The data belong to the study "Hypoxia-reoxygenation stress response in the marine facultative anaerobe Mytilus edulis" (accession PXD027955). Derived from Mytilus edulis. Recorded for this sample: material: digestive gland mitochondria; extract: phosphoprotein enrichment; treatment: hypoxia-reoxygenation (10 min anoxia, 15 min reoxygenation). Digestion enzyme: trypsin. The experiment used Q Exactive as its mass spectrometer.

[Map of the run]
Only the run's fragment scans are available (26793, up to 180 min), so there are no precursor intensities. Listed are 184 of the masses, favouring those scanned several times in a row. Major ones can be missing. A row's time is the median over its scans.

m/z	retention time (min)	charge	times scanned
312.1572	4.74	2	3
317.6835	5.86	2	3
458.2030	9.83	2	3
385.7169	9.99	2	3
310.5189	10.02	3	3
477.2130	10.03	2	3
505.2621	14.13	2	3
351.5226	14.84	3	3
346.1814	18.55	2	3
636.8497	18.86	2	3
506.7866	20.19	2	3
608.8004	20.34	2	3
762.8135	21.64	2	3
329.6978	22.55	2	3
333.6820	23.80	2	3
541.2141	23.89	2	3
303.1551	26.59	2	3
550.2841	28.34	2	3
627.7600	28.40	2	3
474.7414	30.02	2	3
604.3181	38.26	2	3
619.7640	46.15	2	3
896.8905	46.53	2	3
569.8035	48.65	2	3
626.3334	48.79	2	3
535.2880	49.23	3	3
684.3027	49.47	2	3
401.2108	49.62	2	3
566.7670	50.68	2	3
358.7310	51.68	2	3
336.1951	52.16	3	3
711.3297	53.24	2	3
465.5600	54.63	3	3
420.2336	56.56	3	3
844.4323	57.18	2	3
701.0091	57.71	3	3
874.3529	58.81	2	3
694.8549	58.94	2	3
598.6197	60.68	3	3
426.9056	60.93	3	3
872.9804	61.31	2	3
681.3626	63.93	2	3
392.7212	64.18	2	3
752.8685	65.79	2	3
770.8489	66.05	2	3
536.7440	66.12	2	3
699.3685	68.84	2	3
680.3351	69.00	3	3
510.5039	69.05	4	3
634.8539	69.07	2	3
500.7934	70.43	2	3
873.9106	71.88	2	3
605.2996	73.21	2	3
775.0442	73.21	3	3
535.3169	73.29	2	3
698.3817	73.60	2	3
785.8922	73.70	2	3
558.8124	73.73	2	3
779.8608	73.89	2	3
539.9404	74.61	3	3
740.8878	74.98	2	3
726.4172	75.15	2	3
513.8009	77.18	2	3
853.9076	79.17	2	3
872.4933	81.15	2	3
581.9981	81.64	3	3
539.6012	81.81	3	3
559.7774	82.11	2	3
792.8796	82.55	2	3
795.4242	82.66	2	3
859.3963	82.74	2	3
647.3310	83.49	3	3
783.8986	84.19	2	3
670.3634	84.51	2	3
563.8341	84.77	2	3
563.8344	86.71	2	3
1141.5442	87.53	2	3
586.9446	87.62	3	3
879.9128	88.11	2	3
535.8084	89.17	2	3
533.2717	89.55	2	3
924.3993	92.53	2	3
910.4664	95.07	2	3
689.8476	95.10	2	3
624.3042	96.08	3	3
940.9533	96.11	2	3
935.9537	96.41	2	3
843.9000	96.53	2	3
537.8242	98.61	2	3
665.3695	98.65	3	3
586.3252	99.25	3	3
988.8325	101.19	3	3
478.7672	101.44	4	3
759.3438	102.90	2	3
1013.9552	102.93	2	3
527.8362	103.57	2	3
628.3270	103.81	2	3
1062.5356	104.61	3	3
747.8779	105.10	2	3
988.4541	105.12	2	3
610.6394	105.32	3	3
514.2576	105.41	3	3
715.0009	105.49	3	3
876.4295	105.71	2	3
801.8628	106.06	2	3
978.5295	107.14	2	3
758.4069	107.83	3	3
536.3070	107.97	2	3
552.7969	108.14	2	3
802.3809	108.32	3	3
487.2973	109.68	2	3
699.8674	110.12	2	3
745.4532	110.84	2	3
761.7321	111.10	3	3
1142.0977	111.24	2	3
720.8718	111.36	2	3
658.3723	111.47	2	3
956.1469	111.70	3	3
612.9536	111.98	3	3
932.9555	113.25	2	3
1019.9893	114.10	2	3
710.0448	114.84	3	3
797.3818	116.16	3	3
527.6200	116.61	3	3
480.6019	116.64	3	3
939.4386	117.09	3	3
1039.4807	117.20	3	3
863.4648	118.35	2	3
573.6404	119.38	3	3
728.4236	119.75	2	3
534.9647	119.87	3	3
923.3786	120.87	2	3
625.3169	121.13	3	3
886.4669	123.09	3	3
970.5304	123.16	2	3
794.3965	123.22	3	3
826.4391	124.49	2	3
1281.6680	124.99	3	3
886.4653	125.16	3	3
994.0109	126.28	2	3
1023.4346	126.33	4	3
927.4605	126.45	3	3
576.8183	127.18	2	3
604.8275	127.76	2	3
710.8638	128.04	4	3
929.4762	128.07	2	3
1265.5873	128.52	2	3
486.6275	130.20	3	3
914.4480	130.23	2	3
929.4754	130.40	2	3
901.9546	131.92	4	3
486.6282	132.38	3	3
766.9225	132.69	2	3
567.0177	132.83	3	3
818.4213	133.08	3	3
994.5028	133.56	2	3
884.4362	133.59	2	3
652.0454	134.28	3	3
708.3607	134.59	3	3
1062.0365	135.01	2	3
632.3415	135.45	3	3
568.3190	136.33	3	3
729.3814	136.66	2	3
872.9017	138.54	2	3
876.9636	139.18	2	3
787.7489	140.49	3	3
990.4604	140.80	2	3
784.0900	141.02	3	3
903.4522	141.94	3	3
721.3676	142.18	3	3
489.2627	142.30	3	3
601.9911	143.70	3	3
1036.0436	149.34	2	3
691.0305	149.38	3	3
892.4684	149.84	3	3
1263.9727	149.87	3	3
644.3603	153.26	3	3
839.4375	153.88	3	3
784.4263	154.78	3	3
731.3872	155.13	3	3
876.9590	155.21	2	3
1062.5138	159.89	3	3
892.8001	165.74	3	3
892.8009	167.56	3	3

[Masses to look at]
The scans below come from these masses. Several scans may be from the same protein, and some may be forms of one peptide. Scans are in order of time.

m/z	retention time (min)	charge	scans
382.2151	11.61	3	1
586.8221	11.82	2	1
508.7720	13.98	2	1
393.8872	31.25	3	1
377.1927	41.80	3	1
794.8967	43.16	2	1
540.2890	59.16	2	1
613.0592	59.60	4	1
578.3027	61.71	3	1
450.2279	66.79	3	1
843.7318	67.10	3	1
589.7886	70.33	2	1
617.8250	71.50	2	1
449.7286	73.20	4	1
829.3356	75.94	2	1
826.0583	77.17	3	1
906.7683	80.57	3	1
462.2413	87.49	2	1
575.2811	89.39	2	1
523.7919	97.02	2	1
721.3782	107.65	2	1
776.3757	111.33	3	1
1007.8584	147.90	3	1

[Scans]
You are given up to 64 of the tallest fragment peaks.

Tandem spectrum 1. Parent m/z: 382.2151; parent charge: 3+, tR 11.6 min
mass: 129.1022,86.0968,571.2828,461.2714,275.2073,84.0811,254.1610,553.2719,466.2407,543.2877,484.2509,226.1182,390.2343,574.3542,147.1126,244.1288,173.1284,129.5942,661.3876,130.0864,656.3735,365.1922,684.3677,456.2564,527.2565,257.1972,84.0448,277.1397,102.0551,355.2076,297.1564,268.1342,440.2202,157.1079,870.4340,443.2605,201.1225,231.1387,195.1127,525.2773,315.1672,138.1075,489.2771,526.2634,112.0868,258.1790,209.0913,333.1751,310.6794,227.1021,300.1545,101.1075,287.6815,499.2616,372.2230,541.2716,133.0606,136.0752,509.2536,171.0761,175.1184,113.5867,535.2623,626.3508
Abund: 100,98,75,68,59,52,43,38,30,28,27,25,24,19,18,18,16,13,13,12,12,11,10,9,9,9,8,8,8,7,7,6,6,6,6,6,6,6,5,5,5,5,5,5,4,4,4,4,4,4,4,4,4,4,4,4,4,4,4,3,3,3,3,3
Ions assigned: 147.11: y1 +K, 275.21: y2 +K, 138.11: y2 2+, 390.23: y3 +D, 461.27: y4 +A, 231.14: y4 2+, 574.35: y5 +L, 287.68: y5 2+, 661.39: y6 +S, 254.16: b2 +RP, 484.25: b4 +ET, 571.28: b5 +S, 684.37: b6 +L, 870.43: b8 +AD, 129.10: y1-H2O, 130.09: y1-NH3, 257.20: y2-H2O, 258.18: y2-NH3, 129.59: y2-NH3 2+, 372.22: y3-H2O, 443.26: y4-H2O, 365.19: b3-H2O, 466.24: b4-H2O, 553.27: b5-H2O, 277.14: b5-H2O 2+, 355.21: a3, 456.26: a4, 543.29: a5, 656.37: a6, 173.13: int. SL-CO, 201.12: int. SL, 209.09: int. PE-H2O, 227.10: int. PE, 244.13: int. DK, 300.15: int. LAD, 315.17: int. ADK, 84.04: Imm-E-H2O, 84.08: Imm-K-NH3, 86.10: Imm-L/I, 101.11: Imm-K, 102.06: Imm-E, 112.09: Imm-R-NH3
Sequence: RPETSLADKK
Estimated confidence: very strong, 99%
Not ruled out: n/a
Protein: SHSP domain-containing protein (MEDL_36713, A0A8S3SYN5)

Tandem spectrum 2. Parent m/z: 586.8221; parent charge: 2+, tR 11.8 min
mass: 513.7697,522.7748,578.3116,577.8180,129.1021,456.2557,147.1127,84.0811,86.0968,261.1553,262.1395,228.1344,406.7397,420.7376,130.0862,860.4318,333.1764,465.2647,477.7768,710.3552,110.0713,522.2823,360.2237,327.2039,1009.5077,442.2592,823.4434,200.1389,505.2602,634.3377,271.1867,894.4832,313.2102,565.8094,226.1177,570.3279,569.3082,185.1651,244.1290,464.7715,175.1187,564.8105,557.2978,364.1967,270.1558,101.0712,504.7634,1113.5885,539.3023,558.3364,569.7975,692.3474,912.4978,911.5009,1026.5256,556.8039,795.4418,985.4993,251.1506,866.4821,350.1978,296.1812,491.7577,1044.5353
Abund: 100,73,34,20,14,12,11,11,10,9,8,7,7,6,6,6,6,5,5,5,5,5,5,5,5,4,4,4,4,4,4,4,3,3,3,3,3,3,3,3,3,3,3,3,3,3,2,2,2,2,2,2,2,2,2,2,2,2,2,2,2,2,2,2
Ions assigned: 147.11: y1 +K, 262.14: y2 +D, 333.18: y3 +A, 634.34: y6 +TSL, 860.43: y8 +PE, 313.21: b2 +RR, 539.30: b4 +PE, 364.20: b6 2+ +TS, 420.74: b7 2+ +L, 911.50: b8 +A, 456.26: b8 2+, 1026.53: b9 +D, 513.77: b9 2+, 129.10: y1-H2O, 130.09: y1-NH3, 244.13: y2-H2O, 296.18: b2-NH3, 522.28: b4-NH3, 710.36: b6-NH3, 823.44: b7-NH3, 894.48: b8-NH3, 1009.51: b9-NH3, 504.76: b9-H2O 2+, 505.26: b9-NH3 2+, 577.82: parent-H2O 2+, 578.31: parent-NH3 2+, 84.08: Imm-K-NH3, 86.10: Imm-L/I, 912.50: b8 13C
Sequence: RRPETSLADK
Estimated confidence: very strong, 99%
Not ruled out: n/a
Protein: SHSP domain-containing protein (MEDL_36713, A0A8S3SYN5)

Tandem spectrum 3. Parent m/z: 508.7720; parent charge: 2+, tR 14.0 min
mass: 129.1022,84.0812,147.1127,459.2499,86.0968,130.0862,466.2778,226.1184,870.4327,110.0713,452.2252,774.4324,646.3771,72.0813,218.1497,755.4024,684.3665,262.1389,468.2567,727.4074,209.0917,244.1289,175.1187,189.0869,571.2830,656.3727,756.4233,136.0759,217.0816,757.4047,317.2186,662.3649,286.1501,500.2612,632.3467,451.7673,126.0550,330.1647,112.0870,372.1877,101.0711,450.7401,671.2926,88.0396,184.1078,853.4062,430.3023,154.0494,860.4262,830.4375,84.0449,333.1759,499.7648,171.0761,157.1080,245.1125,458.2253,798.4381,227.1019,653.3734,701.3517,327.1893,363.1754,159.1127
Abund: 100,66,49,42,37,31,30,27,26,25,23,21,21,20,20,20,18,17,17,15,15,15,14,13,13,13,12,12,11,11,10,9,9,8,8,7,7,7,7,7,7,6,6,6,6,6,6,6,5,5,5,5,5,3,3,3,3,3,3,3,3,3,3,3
Relative to scan 1, this peptide measures about 128.09 Da lighter. Shared peaks include that scan's b5, b6, b8 and y1. Moved by the same mass: that scan's y3 to 262.14 (y2 here), y4 to 333.18 (y3 here).
Ions assigned: 147.11: y1 +K, 262.14: y2 +D, 333.18: y3 +A, 860.43: y8, 571.28: b5, 684.37: b6 +L, 755.40: b7 +A, 870.43: b8 +D, 129.10: y1-H2O, 130.09: y1-NH3, 244.13: y2-H2O, 245.11: y2-NH3, 853.41: b8-NH3, 656.37: a6, 727.41: a7, 499.76: parent-H2O 2+, 500.26: parent-NH3 2+, 84.04: Imm-E-H2O, 84.08: Imm-K-NH3, 86.10: Imm-L/I, 88.04: Imm-D, 112.09: Imm-R-NH3
Sequence: RPETSLADK
Estimated confidence: very strong, 99%
Not ruled out: n/a
Protein: SHSP domain-containing protein (MEDL_36713, A0A8S3SYN5)

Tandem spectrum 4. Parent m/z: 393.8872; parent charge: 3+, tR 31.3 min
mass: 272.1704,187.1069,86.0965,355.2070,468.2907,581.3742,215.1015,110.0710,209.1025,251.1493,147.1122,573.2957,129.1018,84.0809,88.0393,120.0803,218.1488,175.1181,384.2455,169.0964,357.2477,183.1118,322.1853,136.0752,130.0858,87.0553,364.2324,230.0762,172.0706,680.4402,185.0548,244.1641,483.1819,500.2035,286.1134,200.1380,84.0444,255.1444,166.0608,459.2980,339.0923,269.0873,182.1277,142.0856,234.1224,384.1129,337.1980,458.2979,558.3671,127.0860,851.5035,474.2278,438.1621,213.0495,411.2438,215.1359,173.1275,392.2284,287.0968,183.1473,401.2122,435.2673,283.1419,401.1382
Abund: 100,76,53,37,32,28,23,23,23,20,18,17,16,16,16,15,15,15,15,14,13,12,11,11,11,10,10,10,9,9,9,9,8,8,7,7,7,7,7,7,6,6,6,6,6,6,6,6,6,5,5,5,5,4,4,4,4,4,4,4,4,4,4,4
Ions assigned: 147.11: y1 +K, 218.15: y2 +A, 355.21: y3 +H, 468.29: y4 +I, 581.37: y5 +I, 680.44: y6 +V, 851.50: y8 +GN, 215.10: b2 +VD, 500.20: b5 +NGN, 129.10: y1-H2O, 130.09: y1-NH3, 200.14: y2-H2O, 337.20: y3-H2O, 483.18: b5-NH3, 187.11: a2, 286.11: int. NGN, 287.10: int. DNG, 322.19: int. IHA, 364.23: int. IIH, 401.14: int. DNGN, 435.27: int. IIHA, 84.08: Imm-K-NH3, 86.10: Imm-L/I, 87.06: Imm-N, 88.04: Imm-D, 110.07: Imm-H
Sequence: VDNGNVIIHAK
Estimated confidence: very strong, 99%
Not ruled out: n/a
Protein: SHSP domain-containing protein (MEDL_36713, A0A8S3SYN5)

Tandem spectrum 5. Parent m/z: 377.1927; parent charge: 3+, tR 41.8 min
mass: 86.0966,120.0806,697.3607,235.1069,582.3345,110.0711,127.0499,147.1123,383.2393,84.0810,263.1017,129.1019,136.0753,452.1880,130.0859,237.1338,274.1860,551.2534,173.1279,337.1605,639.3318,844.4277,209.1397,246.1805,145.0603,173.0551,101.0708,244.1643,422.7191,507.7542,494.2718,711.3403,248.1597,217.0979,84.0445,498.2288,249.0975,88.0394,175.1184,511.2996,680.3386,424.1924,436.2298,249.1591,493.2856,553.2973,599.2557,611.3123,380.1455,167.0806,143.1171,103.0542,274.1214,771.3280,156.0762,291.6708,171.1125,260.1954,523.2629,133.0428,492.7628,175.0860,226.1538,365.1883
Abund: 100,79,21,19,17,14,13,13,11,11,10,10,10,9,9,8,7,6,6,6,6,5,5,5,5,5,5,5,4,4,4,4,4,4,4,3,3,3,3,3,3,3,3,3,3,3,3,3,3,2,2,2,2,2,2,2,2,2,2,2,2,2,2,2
Ions assigned: 147.11: y1 +K, 246.18: y2 +V, 383.24: y3 +H, 511.30: y4 +Q, 582.33: y5 +A, 291.67: y5 2+, 697.36: y6 +D, 844.43: y7 +F, 422.72: y7 2+, 171.11: b2 +IG, 129.10: y1-H2O, 130.09: y1-NH3, 493.29: y4-H2O, 494.27: y4-NH3, 680.34: y6-NH3, 143.12: a2, 145.06: int. GD-CO, 173.06: int. GD, 209.14: int. HV-CO, 235.11: int. DF-CO, 237.13: int. HV, 263.10: int. DF, 337.16: int. AQH, 436.23: int. AQHV, 452.19: int. DAQH, 84.04: Imm-Q-NH3, 84.08: Imm-K-NH3, 86.10: Imm-L/I, 88.04: Imm-D, 101.07: Imm-Q, 110.07: Imm-H, 120.08: Imm-F
Sequence: IGDFDAQHVK
Estimated confidence: very strong, 99%
Not ruled out: n/a
Protein: SHSP domain-containing protein (MEDL_36713, A0A8S3SYN5)

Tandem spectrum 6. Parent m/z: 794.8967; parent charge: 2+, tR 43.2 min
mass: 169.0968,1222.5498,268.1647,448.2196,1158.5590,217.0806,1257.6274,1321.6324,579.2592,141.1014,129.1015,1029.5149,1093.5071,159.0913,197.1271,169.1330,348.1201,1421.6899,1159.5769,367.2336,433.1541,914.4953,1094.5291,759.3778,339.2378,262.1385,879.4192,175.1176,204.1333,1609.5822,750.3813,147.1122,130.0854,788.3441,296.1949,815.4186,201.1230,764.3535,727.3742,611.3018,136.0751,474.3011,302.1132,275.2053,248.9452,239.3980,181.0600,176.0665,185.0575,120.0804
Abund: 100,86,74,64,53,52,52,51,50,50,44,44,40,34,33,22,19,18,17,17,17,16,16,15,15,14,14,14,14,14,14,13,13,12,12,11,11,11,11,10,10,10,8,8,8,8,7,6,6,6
Ions assigned: 147.11: y1 +K, 275.21: y2 +K, 474.30: y4 +QA, 750.38: y6 +M(ox)E, 879.42: y7 +E, 1093.51: y9 +DV, 1222.55: y10 +E, 1321.63: y11 +V, 759.38: y13 2+ +PV, 169.10: b2 +AP, 268.16: b3 +V, 367.23: b4 +V, 611.30: b6 +ED, 129.10: y1-H2O, 130.09: y1-NH3, 815.42: y7-CH4SO, 914.50: y8-CH4SO, 1029.51: y9-CH4SO, 1158.56: y10-CH4SO, 1257.63: y11-CH4SO, 727.37: y13-CH4SO 2+, 141.10: a2, 339.24: a4, 169.13: int. PV-CO, 197.13: int. PV, 296.19: int. PVV
Sequence: APVVEDVEM(ox)EQAKK
Estimated confidence: very strong, 99%
Not ruled out: n/a
Protein: SHSP domain-containing protein (MEDL_36713, A0A8S3SYN5)

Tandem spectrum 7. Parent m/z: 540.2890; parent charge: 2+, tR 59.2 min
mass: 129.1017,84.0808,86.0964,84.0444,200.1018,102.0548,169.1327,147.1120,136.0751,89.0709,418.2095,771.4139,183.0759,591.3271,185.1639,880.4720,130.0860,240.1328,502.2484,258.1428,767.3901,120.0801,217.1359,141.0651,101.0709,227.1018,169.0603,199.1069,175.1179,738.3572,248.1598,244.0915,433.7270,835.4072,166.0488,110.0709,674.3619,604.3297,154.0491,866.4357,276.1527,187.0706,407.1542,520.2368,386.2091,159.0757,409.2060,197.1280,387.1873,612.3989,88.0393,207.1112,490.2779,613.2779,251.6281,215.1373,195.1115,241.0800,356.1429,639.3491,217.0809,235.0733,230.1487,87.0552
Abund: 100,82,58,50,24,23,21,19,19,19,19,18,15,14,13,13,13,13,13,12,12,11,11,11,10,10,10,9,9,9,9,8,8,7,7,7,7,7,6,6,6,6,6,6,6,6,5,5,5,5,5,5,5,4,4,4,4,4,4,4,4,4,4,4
Ions assigned: 147.11: y1 +K, 248.16: y2 +T, 604.33: y5 +DQI, 767.39: y6 +Y, 880.47: y7 +L, 200.10: b2 +AQ, 129.10: y1-H2O, 130.09: y1-NH3, 230.15: y2-H2O, 183.08: b2-NH3, 407.15: int. YDQ, 520.24: int. QLYD, 84.04: Imm-Q-NH3, 84.08: Imm-K-NH3, 86.10: Imm-L/I, 88.04: Imm-D, 101.07: Imm-Q, 136.08: Imm-Y
Sequence: AQLYDQITK
Estimated confidence: very strong, 99%
Not ruled out: n/a
Protein: Eukaryotic translation initiation factor 3 subunit L (MEDL_59812, A0A8S3UQE8)

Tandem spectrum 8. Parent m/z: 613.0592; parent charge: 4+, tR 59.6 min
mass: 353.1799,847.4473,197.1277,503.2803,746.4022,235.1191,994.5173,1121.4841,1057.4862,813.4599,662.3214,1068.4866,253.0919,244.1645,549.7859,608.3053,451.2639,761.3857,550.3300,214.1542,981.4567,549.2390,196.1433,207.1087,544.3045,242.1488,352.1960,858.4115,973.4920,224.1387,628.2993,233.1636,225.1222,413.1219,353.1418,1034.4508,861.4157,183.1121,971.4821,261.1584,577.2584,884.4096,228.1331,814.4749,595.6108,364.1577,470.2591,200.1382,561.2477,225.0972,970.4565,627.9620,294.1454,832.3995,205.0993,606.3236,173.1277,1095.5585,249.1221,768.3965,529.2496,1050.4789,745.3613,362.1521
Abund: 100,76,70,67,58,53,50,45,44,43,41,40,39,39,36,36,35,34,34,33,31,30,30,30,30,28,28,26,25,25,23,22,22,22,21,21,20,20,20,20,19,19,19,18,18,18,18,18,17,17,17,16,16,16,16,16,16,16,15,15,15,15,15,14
Ions assigned: 294.15: y2 +M(ox)K, 608.31: y5 +SNL, 745.36: y6 +H, 249.12: y6 3+, 832.40: y7 +S, 1034.45: y9 +SD, 1121.48: y10 +S, 561.25: y10 2+, 595.61: y17 3+, 627.96: y18 3+ +P, 242.15: b2 +QL, 544.30: y5-CH4SO, 768.40: y7-CH4SO, 970.46: y9-CH4SO, 1057.49: y10-CH4SO, 529.25: y10-CH4SO 2+, 884.41: y17-NH3 2+, 224.14: b2-H2O, 225.12: b2-NH3, 352.20: b3-H2O, 353.18: b3-NH3, 451.26: b4-H2O, 550.33: b5-H2O, 971.48: b9-NH3, 549.79: b11-H2O 2+, 606.32: b12-H2O 2+, 214.15: a2, 364.16: int. PHE, 549.24: int. PHEGGA, 628.30: y18 3+ 13C
Sequence: QLQVVPHEGGALVSSDSHSNLM(ox)K
Estimated confidence: strong, 90%
Not ruled out: n/a
Protein: SHSP domain-containing protein (MEDL_36713, A0A8S3SYN5)

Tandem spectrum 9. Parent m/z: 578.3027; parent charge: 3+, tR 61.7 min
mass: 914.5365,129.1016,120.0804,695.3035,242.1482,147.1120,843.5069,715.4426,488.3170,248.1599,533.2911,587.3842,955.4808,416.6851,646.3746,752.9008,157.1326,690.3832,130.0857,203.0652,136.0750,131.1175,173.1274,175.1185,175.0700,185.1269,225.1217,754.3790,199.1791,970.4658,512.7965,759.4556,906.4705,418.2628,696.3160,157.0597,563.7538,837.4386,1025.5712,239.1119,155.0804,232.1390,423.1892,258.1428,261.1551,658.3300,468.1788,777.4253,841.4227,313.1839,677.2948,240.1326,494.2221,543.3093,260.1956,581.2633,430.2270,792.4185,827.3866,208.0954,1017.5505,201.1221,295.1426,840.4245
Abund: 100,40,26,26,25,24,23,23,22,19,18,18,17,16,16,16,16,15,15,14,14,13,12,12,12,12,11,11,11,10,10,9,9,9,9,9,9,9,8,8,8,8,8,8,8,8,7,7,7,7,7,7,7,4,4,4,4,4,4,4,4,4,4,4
Ions assigned: 147.11: y1 +K, 248.16: y2 +T, 418.26: y4 +AV, 533.29: y5 +D, 646.37: y6 +L, 759.46: y7 +L, 1017.55: y9 +EE, 203.07: b2 +SD, 129.10: y1-H2O, 130.09: y1-NH3, 201.12: y4-NH3 2+, 258.14: y5-H2O 2+, 827.39: b7-H2O, 175.07: a2
Sequence: SDEQKKEELLDAVTK
Estimated confidence: very strong, 99%
Not ruled out: n/a
Protein: Coronin (MEDL_4686, A0A8S3Q202)
Probable second peptide in the scan: LQAQQVSILR (2+, m/z 578.34): 175.12: y1, 242.15: b2, 313.18: b3, 488.32: y4, 587.38: y5, 715.44: y6, 843.51: y7, 914.54: y8

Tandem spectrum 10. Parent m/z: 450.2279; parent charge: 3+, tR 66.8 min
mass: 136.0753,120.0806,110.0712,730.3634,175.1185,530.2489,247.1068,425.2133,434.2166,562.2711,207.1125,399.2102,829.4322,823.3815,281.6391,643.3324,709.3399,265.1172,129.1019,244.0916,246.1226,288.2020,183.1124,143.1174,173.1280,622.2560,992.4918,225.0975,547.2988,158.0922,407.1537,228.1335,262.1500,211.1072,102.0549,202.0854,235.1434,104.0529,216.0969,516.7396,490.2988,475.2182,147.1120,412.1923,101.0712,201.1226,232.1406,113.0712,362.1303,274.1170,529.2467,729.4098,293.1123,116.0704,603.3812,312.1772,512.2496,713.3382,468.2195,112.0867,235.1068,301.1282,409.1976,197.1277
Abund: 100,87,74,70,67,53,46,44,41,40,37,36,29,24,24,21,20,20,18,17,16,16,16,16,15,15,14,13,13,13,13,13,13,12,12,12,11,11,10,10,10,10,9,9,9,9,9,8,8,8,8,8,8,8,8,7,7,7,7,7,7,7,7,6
Ions assigned: 175.12: y1 +R, 312.18: y2 +H, 399.21: y3 +S, 530.25: y4 +M, 643.33: y5 +L, 730.36: y6 +S, 829.43: y7 +V, 992.49: y8 +Y, 228.13: b2 +LN, 158.09: y1-NH3, 713.34: y6-NH3, 211.11: b2-NH3, 173.13: int. SL-CO, 183.11: int. SL-H2O, 201.12: int. SL, 216.10: int. NE-CO, 225.10: int. SH, 244.09: int. NE, 265.12: int. EY-CO, 293.11: int. EY, 407.15: int. NEY, 102.05: Imm-E, 104.05: Imm-M, 110.07: Imm-H, 112.09: Imm-R-NH3, 136.08: Imm-Y
Sequence: LNEYVSLMSHR
Estimated confidence: very strong, 99%
Not ruled out: n/a
Protein: GPAT3_4 (MEDL_2351, A0A8S3PYT2)

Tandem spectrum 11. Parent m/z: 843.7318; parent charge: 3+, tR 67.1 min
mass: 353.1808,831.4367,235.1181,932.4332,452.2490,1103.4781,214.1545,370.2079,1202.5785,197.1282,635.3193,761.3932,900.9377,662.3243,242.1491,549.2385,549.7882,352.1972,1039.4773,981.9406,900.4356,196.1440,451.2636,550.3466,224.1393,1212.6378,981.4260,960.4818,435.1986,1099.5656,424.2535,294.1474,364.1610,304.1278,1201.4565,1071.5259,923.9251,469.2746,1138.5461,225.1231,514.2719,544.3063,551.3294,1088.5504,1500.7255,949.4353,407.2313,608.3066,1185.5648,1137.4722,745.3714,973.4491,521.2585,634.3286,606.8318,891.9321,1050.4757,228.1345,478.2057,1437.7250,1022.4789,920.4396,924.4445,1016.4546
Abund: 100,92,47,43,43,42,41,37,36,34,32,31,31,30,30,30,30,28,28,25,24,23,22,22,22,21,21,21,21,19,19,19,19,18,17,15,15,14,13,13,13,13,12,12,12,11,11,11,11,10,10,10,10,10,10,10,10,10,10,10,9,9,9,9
Against scan 8, the neutral mass is about 79.97 Da heavier. Recurring here: scan 8's b2, y2, y5 and y6. Moved by the same mass: that scan's y10 to 1201.46.
Ions assigned: 294.15: y2 +M(ox)K, 407.23: y3 +L, 608.31: y5 +SN, 745.37: y6 +H, 1201.46: y10, 981.43: y18 2+, 242.15: b2 +QL, 370.21: b3 +Q, 469.27: b4 +V, 544.31: y5-CH4SO, 1016.45: y9-H3PO4, 1103.48: y10-H3PO4, 1500.73: y15-H3PO4, 932.43: y18-H3PO4 2+, 224.14: b2-H2O, 225.12: b2-NH3, 352.20: b3-H2O, 353.18: b3-NH3, 451.26: b4-H2O, 452.25: b4-NH3, 514.27: b10-H2O 2+, 549.79: b11-H2O 2+, 1212.64: b12-NH3, 214.15: a2, 197.13: int. VP, 228.13: int. QV, 235.12: int. PH, 364.16: int. PHE, 424.25: int. QVVP, 478.21: int. PHEGG, 549.24: int. PHEGGA
Sequence: QLQVVPHEGGALVSSDS(ph)HSNLM(ox)K
Estimated confidence: moderate, 65%
Not ruled out: QLQVVPHEGGALVSS(ph)DSHSNLM(ox)K, very weak, 30%
Positional isomers that this scan does not fully resolve.
Protein: SHSP domain-containing protein (MEDL_36713, A0A8S3SYN5)

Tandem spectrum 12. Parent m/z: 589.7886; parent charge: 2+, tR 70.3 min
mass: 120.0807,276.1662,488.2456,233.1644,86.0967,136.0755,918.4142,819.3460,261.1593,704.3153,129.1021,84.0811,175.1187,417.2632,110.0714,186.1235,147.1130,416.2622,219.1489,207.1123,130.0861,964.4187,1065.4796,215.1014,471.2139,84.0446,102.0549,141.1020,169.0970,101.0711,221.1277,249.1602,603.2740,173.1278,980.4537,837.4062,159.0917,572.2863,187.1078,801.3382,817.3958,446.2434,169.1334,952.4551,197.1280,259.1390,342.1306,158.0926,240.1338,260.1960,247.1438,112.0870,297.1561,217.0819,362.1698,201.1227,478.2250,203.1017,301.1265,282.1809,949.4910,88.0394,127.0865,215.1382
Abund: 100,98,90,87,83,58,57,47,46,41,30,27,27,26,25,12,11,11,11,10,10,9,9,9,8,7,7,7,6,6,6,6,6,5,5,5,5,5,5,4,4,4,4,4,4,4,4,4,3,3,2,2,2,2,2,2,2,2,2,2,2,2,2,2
Ions assigned: 175.12: y1 +R, 276.17: y2 +T, 488.25: y4 +PD, 603.27: y5 +D, 704.32: y6 +T, 819.35: y7 +D, 918.41: y8 +V, 1065.48: y9 +F, 261.16: b2 +LF, 158.09: y1-NH3, 259.14: y2-NH3, 471.21: y4-NH3, 801.34: y7-H2O, 233.16: a2, 187.11: int. VD-CO, 215.10: int. VD, 217.08: int. DT, 219.15: int. FV-CO, 247.14: int. FV, 362.17: int. FVD, 86.10: Imm-L/I, 88.04: Imm-D, 112.09: Imm-R-NH3, 120.08: Imm-F
Sequence: LFVDTDPDTR
Estimated confidence: very strong, 99%
Not ruled out: n/a
Protein: uridine/cytidine kinase (MEDL_49020, A0A8S3TYV2)

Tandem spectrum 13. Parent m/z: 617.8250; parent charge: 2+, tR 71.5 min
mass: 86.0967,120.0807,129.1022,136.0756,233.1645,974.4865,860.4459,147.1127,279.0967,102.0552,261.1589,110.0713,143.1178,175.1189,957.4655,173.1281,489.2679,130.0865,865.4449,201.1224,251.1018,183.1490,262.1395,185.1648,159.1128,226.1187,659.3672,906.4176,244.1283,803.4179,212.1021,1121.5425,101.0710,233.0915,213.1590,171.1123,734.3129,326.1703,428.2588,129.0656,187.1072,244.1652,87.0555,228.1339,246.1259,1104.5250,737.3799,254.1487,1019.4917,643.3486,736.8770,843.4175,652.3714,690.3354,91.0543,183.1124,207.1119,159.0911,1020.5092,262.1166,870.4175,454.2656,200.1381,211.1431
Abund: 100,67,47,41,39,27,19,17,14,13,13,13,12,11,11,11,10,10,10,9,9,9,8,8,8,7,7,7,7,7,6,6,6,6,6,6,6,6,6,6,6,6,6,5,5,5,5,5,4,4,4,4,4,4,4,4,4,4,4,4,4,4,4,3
Ions assigned: 147.11: y1 +K, 262.14: y2 +D, 489.27: y4 +NL, 659.37: y6 +GL, 803.42: y8 +GS, 860.45: y9 +G, 974.49: y10 +N, 1121.54: y11 +F, 261.16: b2 +IF, 129.10: y1-H2O, 130.09: y1-NH3, 244.13: y2-H2O, 843.42: y9-NH3, 957.47: y10-NH3, 1104.53: y11-NH3, 233.16: a2, 143.12: int. GL-CO, 171.11: int. GL, 200.14: int. LN-CO, 228.13: int. LN, 262.12: int. FN, 86.10: Imm-L/I, 87.06: Imm-N, 120.08: Imm-F
Sequence: IFNGGSGLNLDK
Estimated confidence: very strong, 99%
Not ruled out: n/a
Protein: Innexin (inx, A0A8S3PUB8)

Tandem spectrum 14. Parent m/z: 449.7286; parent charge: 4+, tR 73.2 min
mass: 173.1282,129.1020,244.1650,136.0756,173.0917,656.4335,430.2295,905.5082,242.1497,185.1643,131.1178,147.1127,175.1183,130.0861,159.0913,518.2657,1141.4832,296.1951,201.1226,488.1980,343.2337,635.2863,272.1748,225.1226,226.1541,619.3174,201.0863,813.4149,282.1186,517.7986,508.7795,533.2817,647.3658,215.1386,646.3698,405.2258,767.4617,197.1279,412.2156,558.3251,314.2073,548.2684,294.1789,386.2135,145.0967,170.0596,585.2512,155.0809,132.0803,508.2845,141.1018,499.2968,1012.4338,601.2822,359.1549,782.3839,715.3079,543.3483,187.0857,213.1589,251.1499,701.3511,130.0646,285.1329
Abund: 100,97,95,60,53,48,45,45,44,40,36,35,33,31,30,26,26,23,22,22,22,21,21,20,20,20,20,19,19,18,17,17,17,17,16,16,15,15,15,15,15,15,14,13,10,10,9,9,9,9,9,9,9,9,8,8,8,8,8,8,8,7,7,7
Ions assigned: 147.11: y1 +K, 294.18: y2 +F, 518.27: y4 +SH, 619.32: y5 +T, 782.38: y6 +Y, 1012.43: y8 +DD, 1141.48: y9 +E, 635.29: y10 2+ +K, 201.09: b2 +AE, 129.10: y1-H2O, 130.09: y1-NH3, 173.09: a2, 488.20: int. KEDD, 136.08: Imm-Y
Sequence: AELVIKEDDYTSHFK via the M+1 peak
Estimated confidence: very strong, 99%
Not ruled out: n/a
Protein: Uncharacterized protein (MEDL_23674, A0A8S3RLN8)

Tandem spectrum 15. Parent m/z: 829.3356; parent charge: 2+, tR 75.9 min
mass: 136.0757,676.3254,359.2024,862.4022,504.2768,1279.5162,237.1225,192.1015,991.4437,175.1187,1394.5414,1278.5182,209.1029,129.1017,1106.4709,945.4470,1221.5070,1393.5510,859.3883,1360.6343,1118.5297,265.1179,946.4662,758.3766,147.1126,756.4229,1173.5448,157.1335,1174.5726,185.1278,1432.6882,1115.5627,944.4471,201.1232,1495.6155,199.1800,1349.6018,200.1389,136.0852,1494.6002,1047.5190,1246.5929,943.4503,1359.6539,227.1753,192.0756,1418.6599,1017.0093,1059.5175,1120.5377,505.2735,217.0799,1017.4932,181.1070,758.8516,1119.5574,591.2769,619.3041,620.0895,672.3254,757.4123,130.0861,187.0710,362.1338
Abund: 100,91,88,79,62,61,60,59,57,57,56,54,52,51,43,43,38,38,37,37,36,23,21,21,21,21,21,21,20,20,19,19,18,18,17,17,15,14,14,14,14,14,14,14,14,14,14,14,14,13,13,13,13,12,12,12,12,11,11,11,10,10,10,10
Ions assigned: 175.12: y1 +R, 504.28: y4 +TVE, 619.30: y5 +D, 676.33: y6 +G, 862.40: y7 +W, 991.44: y8 +E, 1106.47: y9 +D, 1221.51: y10 +N(deam), 1278.52: y11 +G, 1393.55: y12 +D, 1494.60: y13 +T, 265.12: b2 +YT, 362.13: b3-H2O, 237.12: a2, 136.08: Imm-Y, 1279.52: y11 13C, 1495.62: y13 13C
Sequence: YTDGN(deam)DEWGDTVER
Estimated confidence: very strong, 98%
Not ruled out: n/a
Protein: SHSP domain-containing protein (MEDL_36713, A0A8S3SYN5)

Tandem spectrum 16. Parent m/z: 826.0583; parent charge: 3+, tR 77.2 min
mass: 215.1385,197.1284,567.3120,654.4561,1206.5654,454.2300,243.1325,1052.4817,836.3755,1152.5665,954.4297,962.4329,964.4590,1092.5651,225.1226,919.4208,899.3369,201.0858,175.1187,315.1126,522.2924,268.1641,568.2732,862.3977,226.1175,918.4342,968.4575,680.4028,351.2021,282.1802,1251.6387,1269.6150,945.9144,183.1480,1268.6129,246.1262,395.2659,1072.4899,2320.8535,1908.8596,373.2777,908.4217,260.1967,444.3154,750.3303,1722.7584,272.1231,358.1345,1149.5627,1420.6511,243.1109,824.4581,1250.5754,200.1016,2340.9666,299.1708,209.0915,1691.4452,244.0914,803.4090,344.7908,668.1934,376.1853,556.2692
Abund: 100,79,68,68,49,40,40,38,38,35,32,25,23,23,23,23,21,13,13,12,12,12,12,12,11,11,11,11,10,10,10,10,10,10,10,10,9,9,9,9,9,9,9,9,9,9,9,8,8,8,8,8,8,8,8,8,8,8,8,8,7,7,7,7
Ions assigned: 836.38: y7, 964.46: y8 +K, 1092.57: y9 +K, 1722.76: y15, 954.43: y17 2+ +AN, 1052.48: y19 2+ +PV, 243.13: b2 +EL, 945.91: y17-NH3 2+, 225.12: b2-H2O, 215.14: a2, 268.16: int. PVA, 358.13: int. NNE, 568.27: int. PLNNE
Sequence: ELEPVANGDDDDIKKPLNNEYS via the M+1 peak
Estimated confidence: strong, 90%
Not ruled out: n/a
Protein: Innexin (inx, A0A8S3PUB8)

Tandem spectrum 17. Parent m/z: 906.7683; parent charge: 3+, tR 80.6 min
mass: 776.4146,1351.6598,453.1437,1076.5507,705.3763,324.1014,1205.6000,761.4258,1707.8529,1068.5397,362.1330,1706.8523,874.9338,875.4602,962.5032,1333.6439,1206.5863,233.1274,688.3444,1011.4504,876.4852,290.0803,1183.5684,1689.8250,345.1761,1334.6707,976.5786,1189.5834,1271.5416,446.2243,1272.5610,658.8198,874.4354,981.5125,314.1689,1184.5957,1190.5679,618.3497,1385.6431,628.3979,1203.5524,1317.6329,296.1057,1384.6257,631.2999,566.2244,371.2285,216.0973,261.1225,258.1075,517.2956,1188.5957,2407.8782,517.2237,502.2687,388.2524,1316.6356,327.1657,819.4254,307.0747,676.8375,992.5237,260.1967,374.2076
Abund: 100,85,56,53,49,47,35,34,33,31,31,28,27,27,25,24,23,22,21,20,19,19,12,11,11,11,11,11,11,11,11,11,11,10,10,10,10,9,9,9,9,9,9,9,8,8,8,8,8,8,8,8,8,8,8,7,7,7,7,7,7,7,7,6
Ions assigned: 260.20: y2 +IK, 388.25: y3 +Q, 517.30: y4 +E, 618.35: y5 +T, 705.38: y6 +S, 776.41: y7 +A, 962.50: y9 +SV, 1076.55: y10 +N, 1205.60: y11 +E, 1333.64: y12 +Q, 1706.85: y15 +PYL, 324.10: b2 +YC(cam), 453.14: b3 +E, 566.22: b4 +I, 1011.45: b8, 1271.54: b10 +PY, 1384.63: b11 +L, 371.23: y3-NH3, 688.34: y6-NH3, 1188.60: y11-NH3, 1316.64: y12-NH3, 658.82: y12-NH3 2+, 1689.83: y15-NH3, 296.11: a2, 233.13: int. PY-CO, 258.11: int. QE, 261.12: int. PY, 290.08: int. C(cam)E, 327.17: int. TDK-H2O, 345.18: int. TDK, 374.21: int. PYL, 446.22: int. TDKT, 1317.63: y12-NH3 13C, 1707.85: y15 13C
Sequence: YC(cam)EITDKTPYLQENSVASTEQIK via the M+1 peak
Estimated confidence: very strong, 99%
Not ruled out: n/a
Protein: Coronin (MEDL_4686, A0A8S3Q202)

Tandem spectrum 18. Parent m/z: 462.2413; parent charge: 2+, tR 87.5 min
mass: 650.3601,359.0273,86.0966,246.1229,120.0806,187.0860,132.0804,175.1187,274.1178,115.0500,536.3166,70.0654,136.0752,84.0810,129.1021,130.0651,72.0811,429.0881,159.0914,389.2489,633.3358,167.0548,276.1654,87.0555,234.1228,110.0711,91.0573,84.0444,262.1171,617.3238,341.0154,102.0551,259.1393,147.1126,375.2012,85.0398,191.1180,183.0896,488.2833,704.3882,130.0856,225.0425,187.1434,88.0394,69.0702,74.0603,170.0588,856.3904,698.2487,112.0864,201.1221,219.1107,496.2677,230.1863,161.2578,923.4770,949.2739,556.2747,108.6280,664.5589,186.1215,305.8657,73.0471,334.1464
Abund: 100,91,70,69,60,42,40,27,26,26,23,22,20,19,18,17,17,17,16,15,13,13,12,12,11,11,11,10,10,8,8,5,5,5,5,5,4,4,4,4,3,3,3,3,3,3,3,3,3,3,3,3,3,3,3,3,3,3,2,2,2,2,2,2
Ions assigned: 175.12: y1 +R, 276.17: y2 +T, 389.25: y3 +L, 536.32: y4 +F, 650.36: y5 +N, 274.12: b2 +SW, 259.14: y2-NH3, 633.34: y5-NH3, 246.12: a2, 234.12: int. NF-CO, 262.12: int. NF, 375.20: int. NFL, 74.06: Imm-T, 86.10: Imm-L/I, 87.06: Imm-N, 112.09: Imm-R-NH3, 120.08: Imm-F, 159.09: Imm-W
Sequence: SWNFLTR
Estimated confidence: very strong, 99%
Not ruled out: n/a
Protein: GPAT3_4 (MEDL_2351, A0A8S3PYT2)

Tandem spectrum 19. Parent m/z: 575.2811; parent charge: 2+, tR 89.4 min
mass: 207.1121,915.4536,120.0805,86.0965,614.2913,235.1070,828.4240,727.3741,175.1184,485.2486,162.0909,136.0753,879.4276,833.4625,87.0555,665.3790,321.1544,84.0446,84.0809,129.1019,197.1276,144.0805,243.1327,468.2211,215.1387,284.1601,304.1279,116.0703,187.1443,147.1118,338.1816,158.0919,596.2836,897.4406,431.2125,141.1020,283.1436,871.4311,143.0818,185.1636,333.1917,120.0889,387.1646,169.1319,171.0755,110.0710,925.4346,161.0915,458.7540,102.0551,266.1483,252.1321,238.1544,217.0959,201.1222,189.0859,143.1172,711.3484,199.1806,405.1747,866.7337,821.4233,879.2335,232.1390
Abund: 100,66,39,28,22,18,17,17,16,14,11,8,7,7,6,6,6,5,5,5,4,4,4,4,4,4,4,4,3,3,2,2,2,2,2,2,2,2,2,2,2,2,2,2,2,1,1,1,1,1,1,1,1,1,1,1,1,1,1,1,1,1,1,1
Ions assigned: 175.12: y1 +R, 338.18: y2 +Y, 485.25: y3 +F, 614.29: y4 +E, 727.37: y5 +L, 828.42: y6 +T, 915.45: y7 +S, 235.11: b2 +SF, 158.09: y1-NH3, 321.15: y2-NH3, 468.22: y3-NH3, 596.28: y4-H2O, 897.44: y7-H2O, 217.10: b2-H2O, 304.13: b3-H2O, 405.17: b4-H2O, 207.11: a2, 161.09: int. ST-CO, 171.08: int. ST-H2O, 187.14: int. TL-CO, 189.09: int. ST, 197.13: int. TL-H2O, 215.14: int. TL, 243.13: int. LE, 431.21: int. STLE, 84.04: Imm-E-H2O, 86.10: Imm-L/I, 102.06: Imm-E, 120.08: Imm-F, 136.08: Imm-Y
Sequence: SFSTLEFYR
Estimated confidence: very strong, 99%
Not ruled out: n/a
Protein: Large ribosomal subunit protein mL38 (MEDL_59263, A0A8S3UYT4)

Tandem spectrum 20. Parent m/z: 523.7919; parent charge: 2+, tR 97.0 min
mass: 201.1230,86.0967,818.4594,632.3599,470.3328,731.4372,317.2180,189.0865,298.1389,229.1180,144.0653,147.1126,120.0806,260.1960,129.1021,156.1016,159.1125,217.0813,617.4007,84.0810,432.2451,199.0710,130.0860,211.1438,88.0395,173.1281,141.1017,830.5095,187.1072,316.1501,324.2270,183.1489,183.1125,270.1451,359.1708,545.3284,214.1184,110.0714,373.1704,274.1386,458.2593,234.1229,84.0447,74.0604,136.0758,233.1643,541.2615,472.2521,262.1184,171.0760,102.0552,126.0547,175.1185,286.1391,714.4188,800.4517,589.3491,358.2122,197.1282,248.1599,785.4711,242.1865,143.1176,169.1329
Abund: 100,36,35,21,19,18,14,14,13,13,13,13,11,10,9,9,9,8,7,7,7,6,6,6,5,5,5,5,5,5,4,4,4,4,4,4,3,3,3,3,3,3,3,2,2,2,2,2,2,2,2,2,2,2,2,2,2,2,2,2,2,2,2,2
Ions assigned: 147.11: y1 +K, 260.20: y2 +L, 317.22: y3 +G, 432.25: y4 +D, 545.33: y5 +L, 632.36: y6 +S, 818.46: y8 +SV, 229.12: b2 +DI, 316.15: b3 +S, 129.10: y1-H2O, 130.09: y1-NH3, 242.19: y2-H2O, 800.45: y8-H2O, 298.14: b3-H2O, 88.04: a1, 201.12: a2, 159.11: int. SV-CO, 187.11: int. SV, 274.14: int. SVS, 286.14: int. LDG, 373.17: int. SLDG, 84.08: Imm-K-NH3, 86.10: Imm-L/I
Sequence: DISVSLDGLK
Estimated confidence: very strong, 99%
Not ruled out: n/a
Protein: GPAT3_4 (MEDL_2351, A0A8S3PYT2)

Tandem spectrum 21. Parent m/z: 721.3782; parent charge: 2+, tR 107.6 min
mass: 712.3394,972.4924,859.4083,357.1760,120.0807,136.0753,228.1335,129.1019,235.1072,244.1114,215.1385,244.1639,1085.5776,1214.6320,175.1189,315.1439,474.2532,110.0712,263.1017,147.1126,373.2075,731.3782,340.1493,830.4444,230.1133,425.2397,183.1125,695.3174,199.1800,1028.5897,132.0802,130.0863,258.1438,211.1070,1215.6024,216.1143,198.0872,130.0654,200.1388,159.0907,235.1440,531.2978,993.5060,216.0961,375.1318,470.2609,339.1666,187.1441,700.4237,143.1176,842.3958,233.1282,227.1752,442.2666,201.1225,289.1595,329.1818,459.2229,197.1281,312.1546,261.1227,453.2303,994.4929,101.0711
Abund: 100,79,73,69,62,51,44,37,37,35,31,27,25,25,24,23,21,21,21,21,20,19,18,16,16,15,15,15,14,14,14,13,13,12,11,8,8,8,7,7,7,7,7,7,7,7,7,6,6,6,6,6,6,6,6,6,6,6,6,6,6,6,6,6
Ions assigned: 175.12: y1 +R, 289.16: y2 +N, 712.34: y5 +PYY, 859.41: y6 +F, 972.49: y7 +L, 1085.58: y8 +I, 228.13: b2 +LN, 357.18: b3 +E, 470.26: b4 +I, 695.32: y5-NH3, 211.11: b2-NH3, 339.17: b3-H2O, 340.15: b3-NH3, 453.23: b4-NH3, 200.14: a2, 329.18: a3, 442.27: a4, 199.18: int. IL-CO, 227.18: int. IL, 233.13: int. PY-CO, 261.12: int. PY, 120.08: Imm-F, 136.08: Imm-Y
Sequence: LNEILFPYYNR
Estimated confidence: very strong, 99%
Not ruled out: n/a
Protein: Phosphoinositide phospholipase C (MEDL_20668, A0A8S3RDX7)

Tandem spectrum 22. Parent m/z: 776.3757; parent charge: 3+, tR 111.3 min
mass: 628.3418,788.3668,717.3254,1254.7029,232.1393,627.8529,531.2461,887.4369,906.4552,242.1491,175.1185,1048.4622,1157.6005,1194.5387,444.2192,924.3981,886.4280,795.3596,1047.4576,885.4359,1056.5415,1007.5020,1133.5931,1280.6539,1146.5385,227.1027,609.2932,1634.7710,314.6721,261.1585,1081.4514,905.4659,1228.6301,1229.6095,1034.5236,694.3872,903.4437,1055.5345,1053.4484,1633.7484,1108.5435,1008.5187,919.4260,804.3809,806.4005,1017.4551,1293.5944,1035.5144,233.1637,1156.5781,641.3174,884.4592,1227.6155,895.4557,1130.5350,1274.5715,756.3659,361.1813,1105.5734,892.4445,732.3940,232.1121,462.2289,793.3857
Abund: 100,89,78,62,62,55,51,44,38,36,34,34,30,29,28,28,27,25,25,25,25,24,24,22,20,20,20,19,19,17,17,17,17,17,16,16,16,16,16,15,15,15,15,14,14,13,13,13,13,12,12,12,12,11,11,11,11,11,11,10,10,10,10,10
Ions assigned: 175.12: y1 +R, 232.14: y2 +G, 444.22: y4 +PD, 531.25: y5 +S, 717.33: y6 +W, 788.37: y7 +A, 887.44: y8 +V, 1047.46: y9 +C(cam), 1194.54: y10 +F, 1293.59: y11 +V, 1633.75: y14 +PDQ, 242.15: b2 +LQ, 694.39: b6, 906.46: b8 +PD, 1034.52: b9 +Q, 1133.59: b10 +V, 1280.65: b11 +F
Sequence: LQLTTHPDQVFC(cam)VAWSPDGR
Estimated confidence: very strong, 99%
Not ruled out: n/a
Protein: Coronin (MEDL_4686, A0A8S3Q202)

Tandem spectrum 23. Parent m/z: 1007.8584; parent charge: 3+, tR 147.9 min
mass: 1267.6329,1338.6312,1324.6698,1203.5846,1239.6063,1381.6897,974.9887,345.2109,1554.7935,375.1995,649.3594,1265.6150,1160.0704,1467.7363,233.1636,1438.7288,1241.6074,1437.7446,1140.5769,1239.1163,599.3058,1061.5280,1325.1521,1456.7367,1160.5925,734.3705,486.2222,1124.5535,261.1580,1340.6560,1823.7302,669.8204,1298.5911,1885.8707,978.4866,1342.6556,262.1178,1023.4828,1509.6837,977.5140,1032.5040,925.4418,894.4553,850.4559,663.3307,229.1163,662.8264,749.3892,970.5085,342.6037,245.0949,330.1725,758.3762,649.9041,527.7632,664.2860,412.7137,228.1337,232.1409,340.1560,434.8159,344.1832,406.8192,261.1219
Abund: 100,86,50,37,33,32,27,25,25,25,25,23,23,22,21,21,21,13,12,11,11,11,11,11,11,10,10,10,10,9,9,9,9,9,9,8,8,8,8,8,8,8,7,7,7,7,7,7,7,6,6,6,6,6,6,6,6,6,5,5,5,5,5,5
Ions assigned: 345.21: y3 +PTK, 894.46: y7, 1023.48: y8 +E, 1338.63: y11 +PAF, 669.82: y11 2+, 229.12: b2 +DI, 486.22: b4 +EQ, 599.31: b5 +I, 977.51: b8 +LHQ, 1140.58: b9 +Y, 1241.61: b10 +T, 1342.66: b11 +T, 1554.79: b13 +LV, 1437.74: b24 2+, 340.16: b3-H2O, 1324.67: b11-H2O, 662.83: b11-H2O 2+, 663.33: b11-NH3 2+, 1438.73: b12-NH3, 330.17: a3
Sequence: DIEQILHQYTTLVKPAFEEFC(cam)LPTK via the M+1 peak
Estimated confidence: very strong, 99%
Not ruled out: n/a
Protein: uridine/cytidine kinase (MEDL_49020, A0A8S3TYV2)

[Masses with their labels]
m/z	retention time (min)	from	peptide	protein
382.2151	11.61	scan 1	RPETSLADKK	SHSP domain-containing protein (A0A8S3SYN5)
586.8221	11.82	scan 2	RRPETSLADK	SHSP domain-containing protein (A0A8S3SYN5)
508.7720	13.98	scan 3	RPETSLADK	SHSP domain-containing protein (A0A8S3SYN5)
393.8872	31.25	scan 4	VDNGNVIIHAK	SHSP domain-containing protein (A0A8S3SYN5)
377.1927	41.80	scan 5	IGDFDAQHVK	SHSP domain-containing protein (A0A8S3SYN5)
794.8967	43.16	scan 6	APVVEDVEM(ox)EQAKK	SHSP domain-containing protein (A0A8S3SYN5)
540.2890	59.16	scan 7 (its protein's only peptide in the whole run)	AQLYDQITK	Eukaryotic translation initiation factor 3 subunit L (A0A8S3UQE8) (rests on one peptide)
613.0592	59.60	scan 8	QLQVVPHEGGALVSSDSHSNLM(ox)K	SHSP domain-containing protein (A0A8S3SYN5)
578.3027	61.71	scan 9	SDEQKKEELLDAVTK	Coronin (A0A8S3Q202)
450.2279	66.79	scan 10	LNEYVSLMSHR	GPAT3_4 (A0A8S3PYT2)
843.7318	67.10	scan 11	QLQVVPHEGGALVSSDS(ph)HSNLM(ox)K (site uncertain)	SHSP domain-containing protein (A0A8S3SYN5)
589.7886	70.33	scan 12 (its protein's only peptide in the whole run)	LFVDTDPDTR	uridine/cytidine kinase (A0A8S3TYV2) (rests on one peptide)
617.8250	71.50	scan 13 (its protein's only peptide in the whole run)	IFNGGSGLNLDK	inx (rests on one peptide)
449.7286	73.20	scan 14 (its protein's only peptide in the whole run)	AELVIKEDDYTSHFK via the M+1 peak	Uncharacterized protein (A0A8S3RLN8) (rests on one peptide)
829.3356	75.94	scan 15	YTDGN(deam)DEWGDTVER	SHSP domain-containing protein (A0A8S3SYN5)
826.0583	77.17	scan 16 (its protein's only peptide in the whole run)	ELEPVANGDDDDIKKPLNNEYS via the M+1 peak	inx (rests on one peptide)
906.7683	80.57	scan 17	YC(cam)EITDKTPYLQENSVASTEQIK via the M+1 peak	Coronin (A0A8S3Q202)
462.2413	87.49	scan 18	SWNFLTR	GPAT3_4 (A0A8S3PYT2)
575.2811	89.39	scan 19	SFSTLEFYR	Large ribosomal subunit protein mL38 (A0A8S3UYT4)
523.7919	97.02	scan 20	DISVSLDGLK	GPAT3_4 (A0A8S3PYT2)
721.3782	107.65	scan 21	LNEILFPYYNR	Phosphoinositide phospholipase C (A0A8S3RDX7)
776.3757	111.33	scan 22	LQLTTHPDQVFC(cam)VAWSPDGR	Coronin (A0A8S3Q202)
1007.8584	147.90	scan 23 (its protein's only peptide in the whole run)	DIEQILHQYTTLVKPAFEEFC(cam)LPTK via the M+1 peak	uridine/cytidine kinase (A0A8S3TYV2) (rests on one peptide)

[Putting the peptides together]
- Scans 1, 2, 3, 4, 5, 6, 8, 11 and 15: 8 peptides of SHSP domain-containing protein (MEDL_36713, A0A8S3SYN5). These scans cover residues 53-63, 70-79, 82-106, 144-166 and 234-247 of its 247 residues.
- Scans 9, 17 and 22: 3 peptides of Coronin (MEDL_4686, A0A8S3Q202). These scans cover residues 267-289, 578-597 and 822-836 of its 861 residues.
- Scans 10, 18 and 20: 3 peptides of GPAT3_4 (MEDL_2351, A0A8S3PYT2). These scans cover residues 85-94, 142-148 and 209-219 of its 448 residues.
- Scans 12 and 23: 2 peptides of uridine/cytidine kinase (MEDL_49020, A0A8S3TYV2). These scans cover residues 156-165 and 180-204 of its 254 residues.
- Scans 13 and 16: 2 peptides of Innexin (inx, A0A8S3PUB8). These scans cover residues 389-400 and 584-605 of its 605 residues.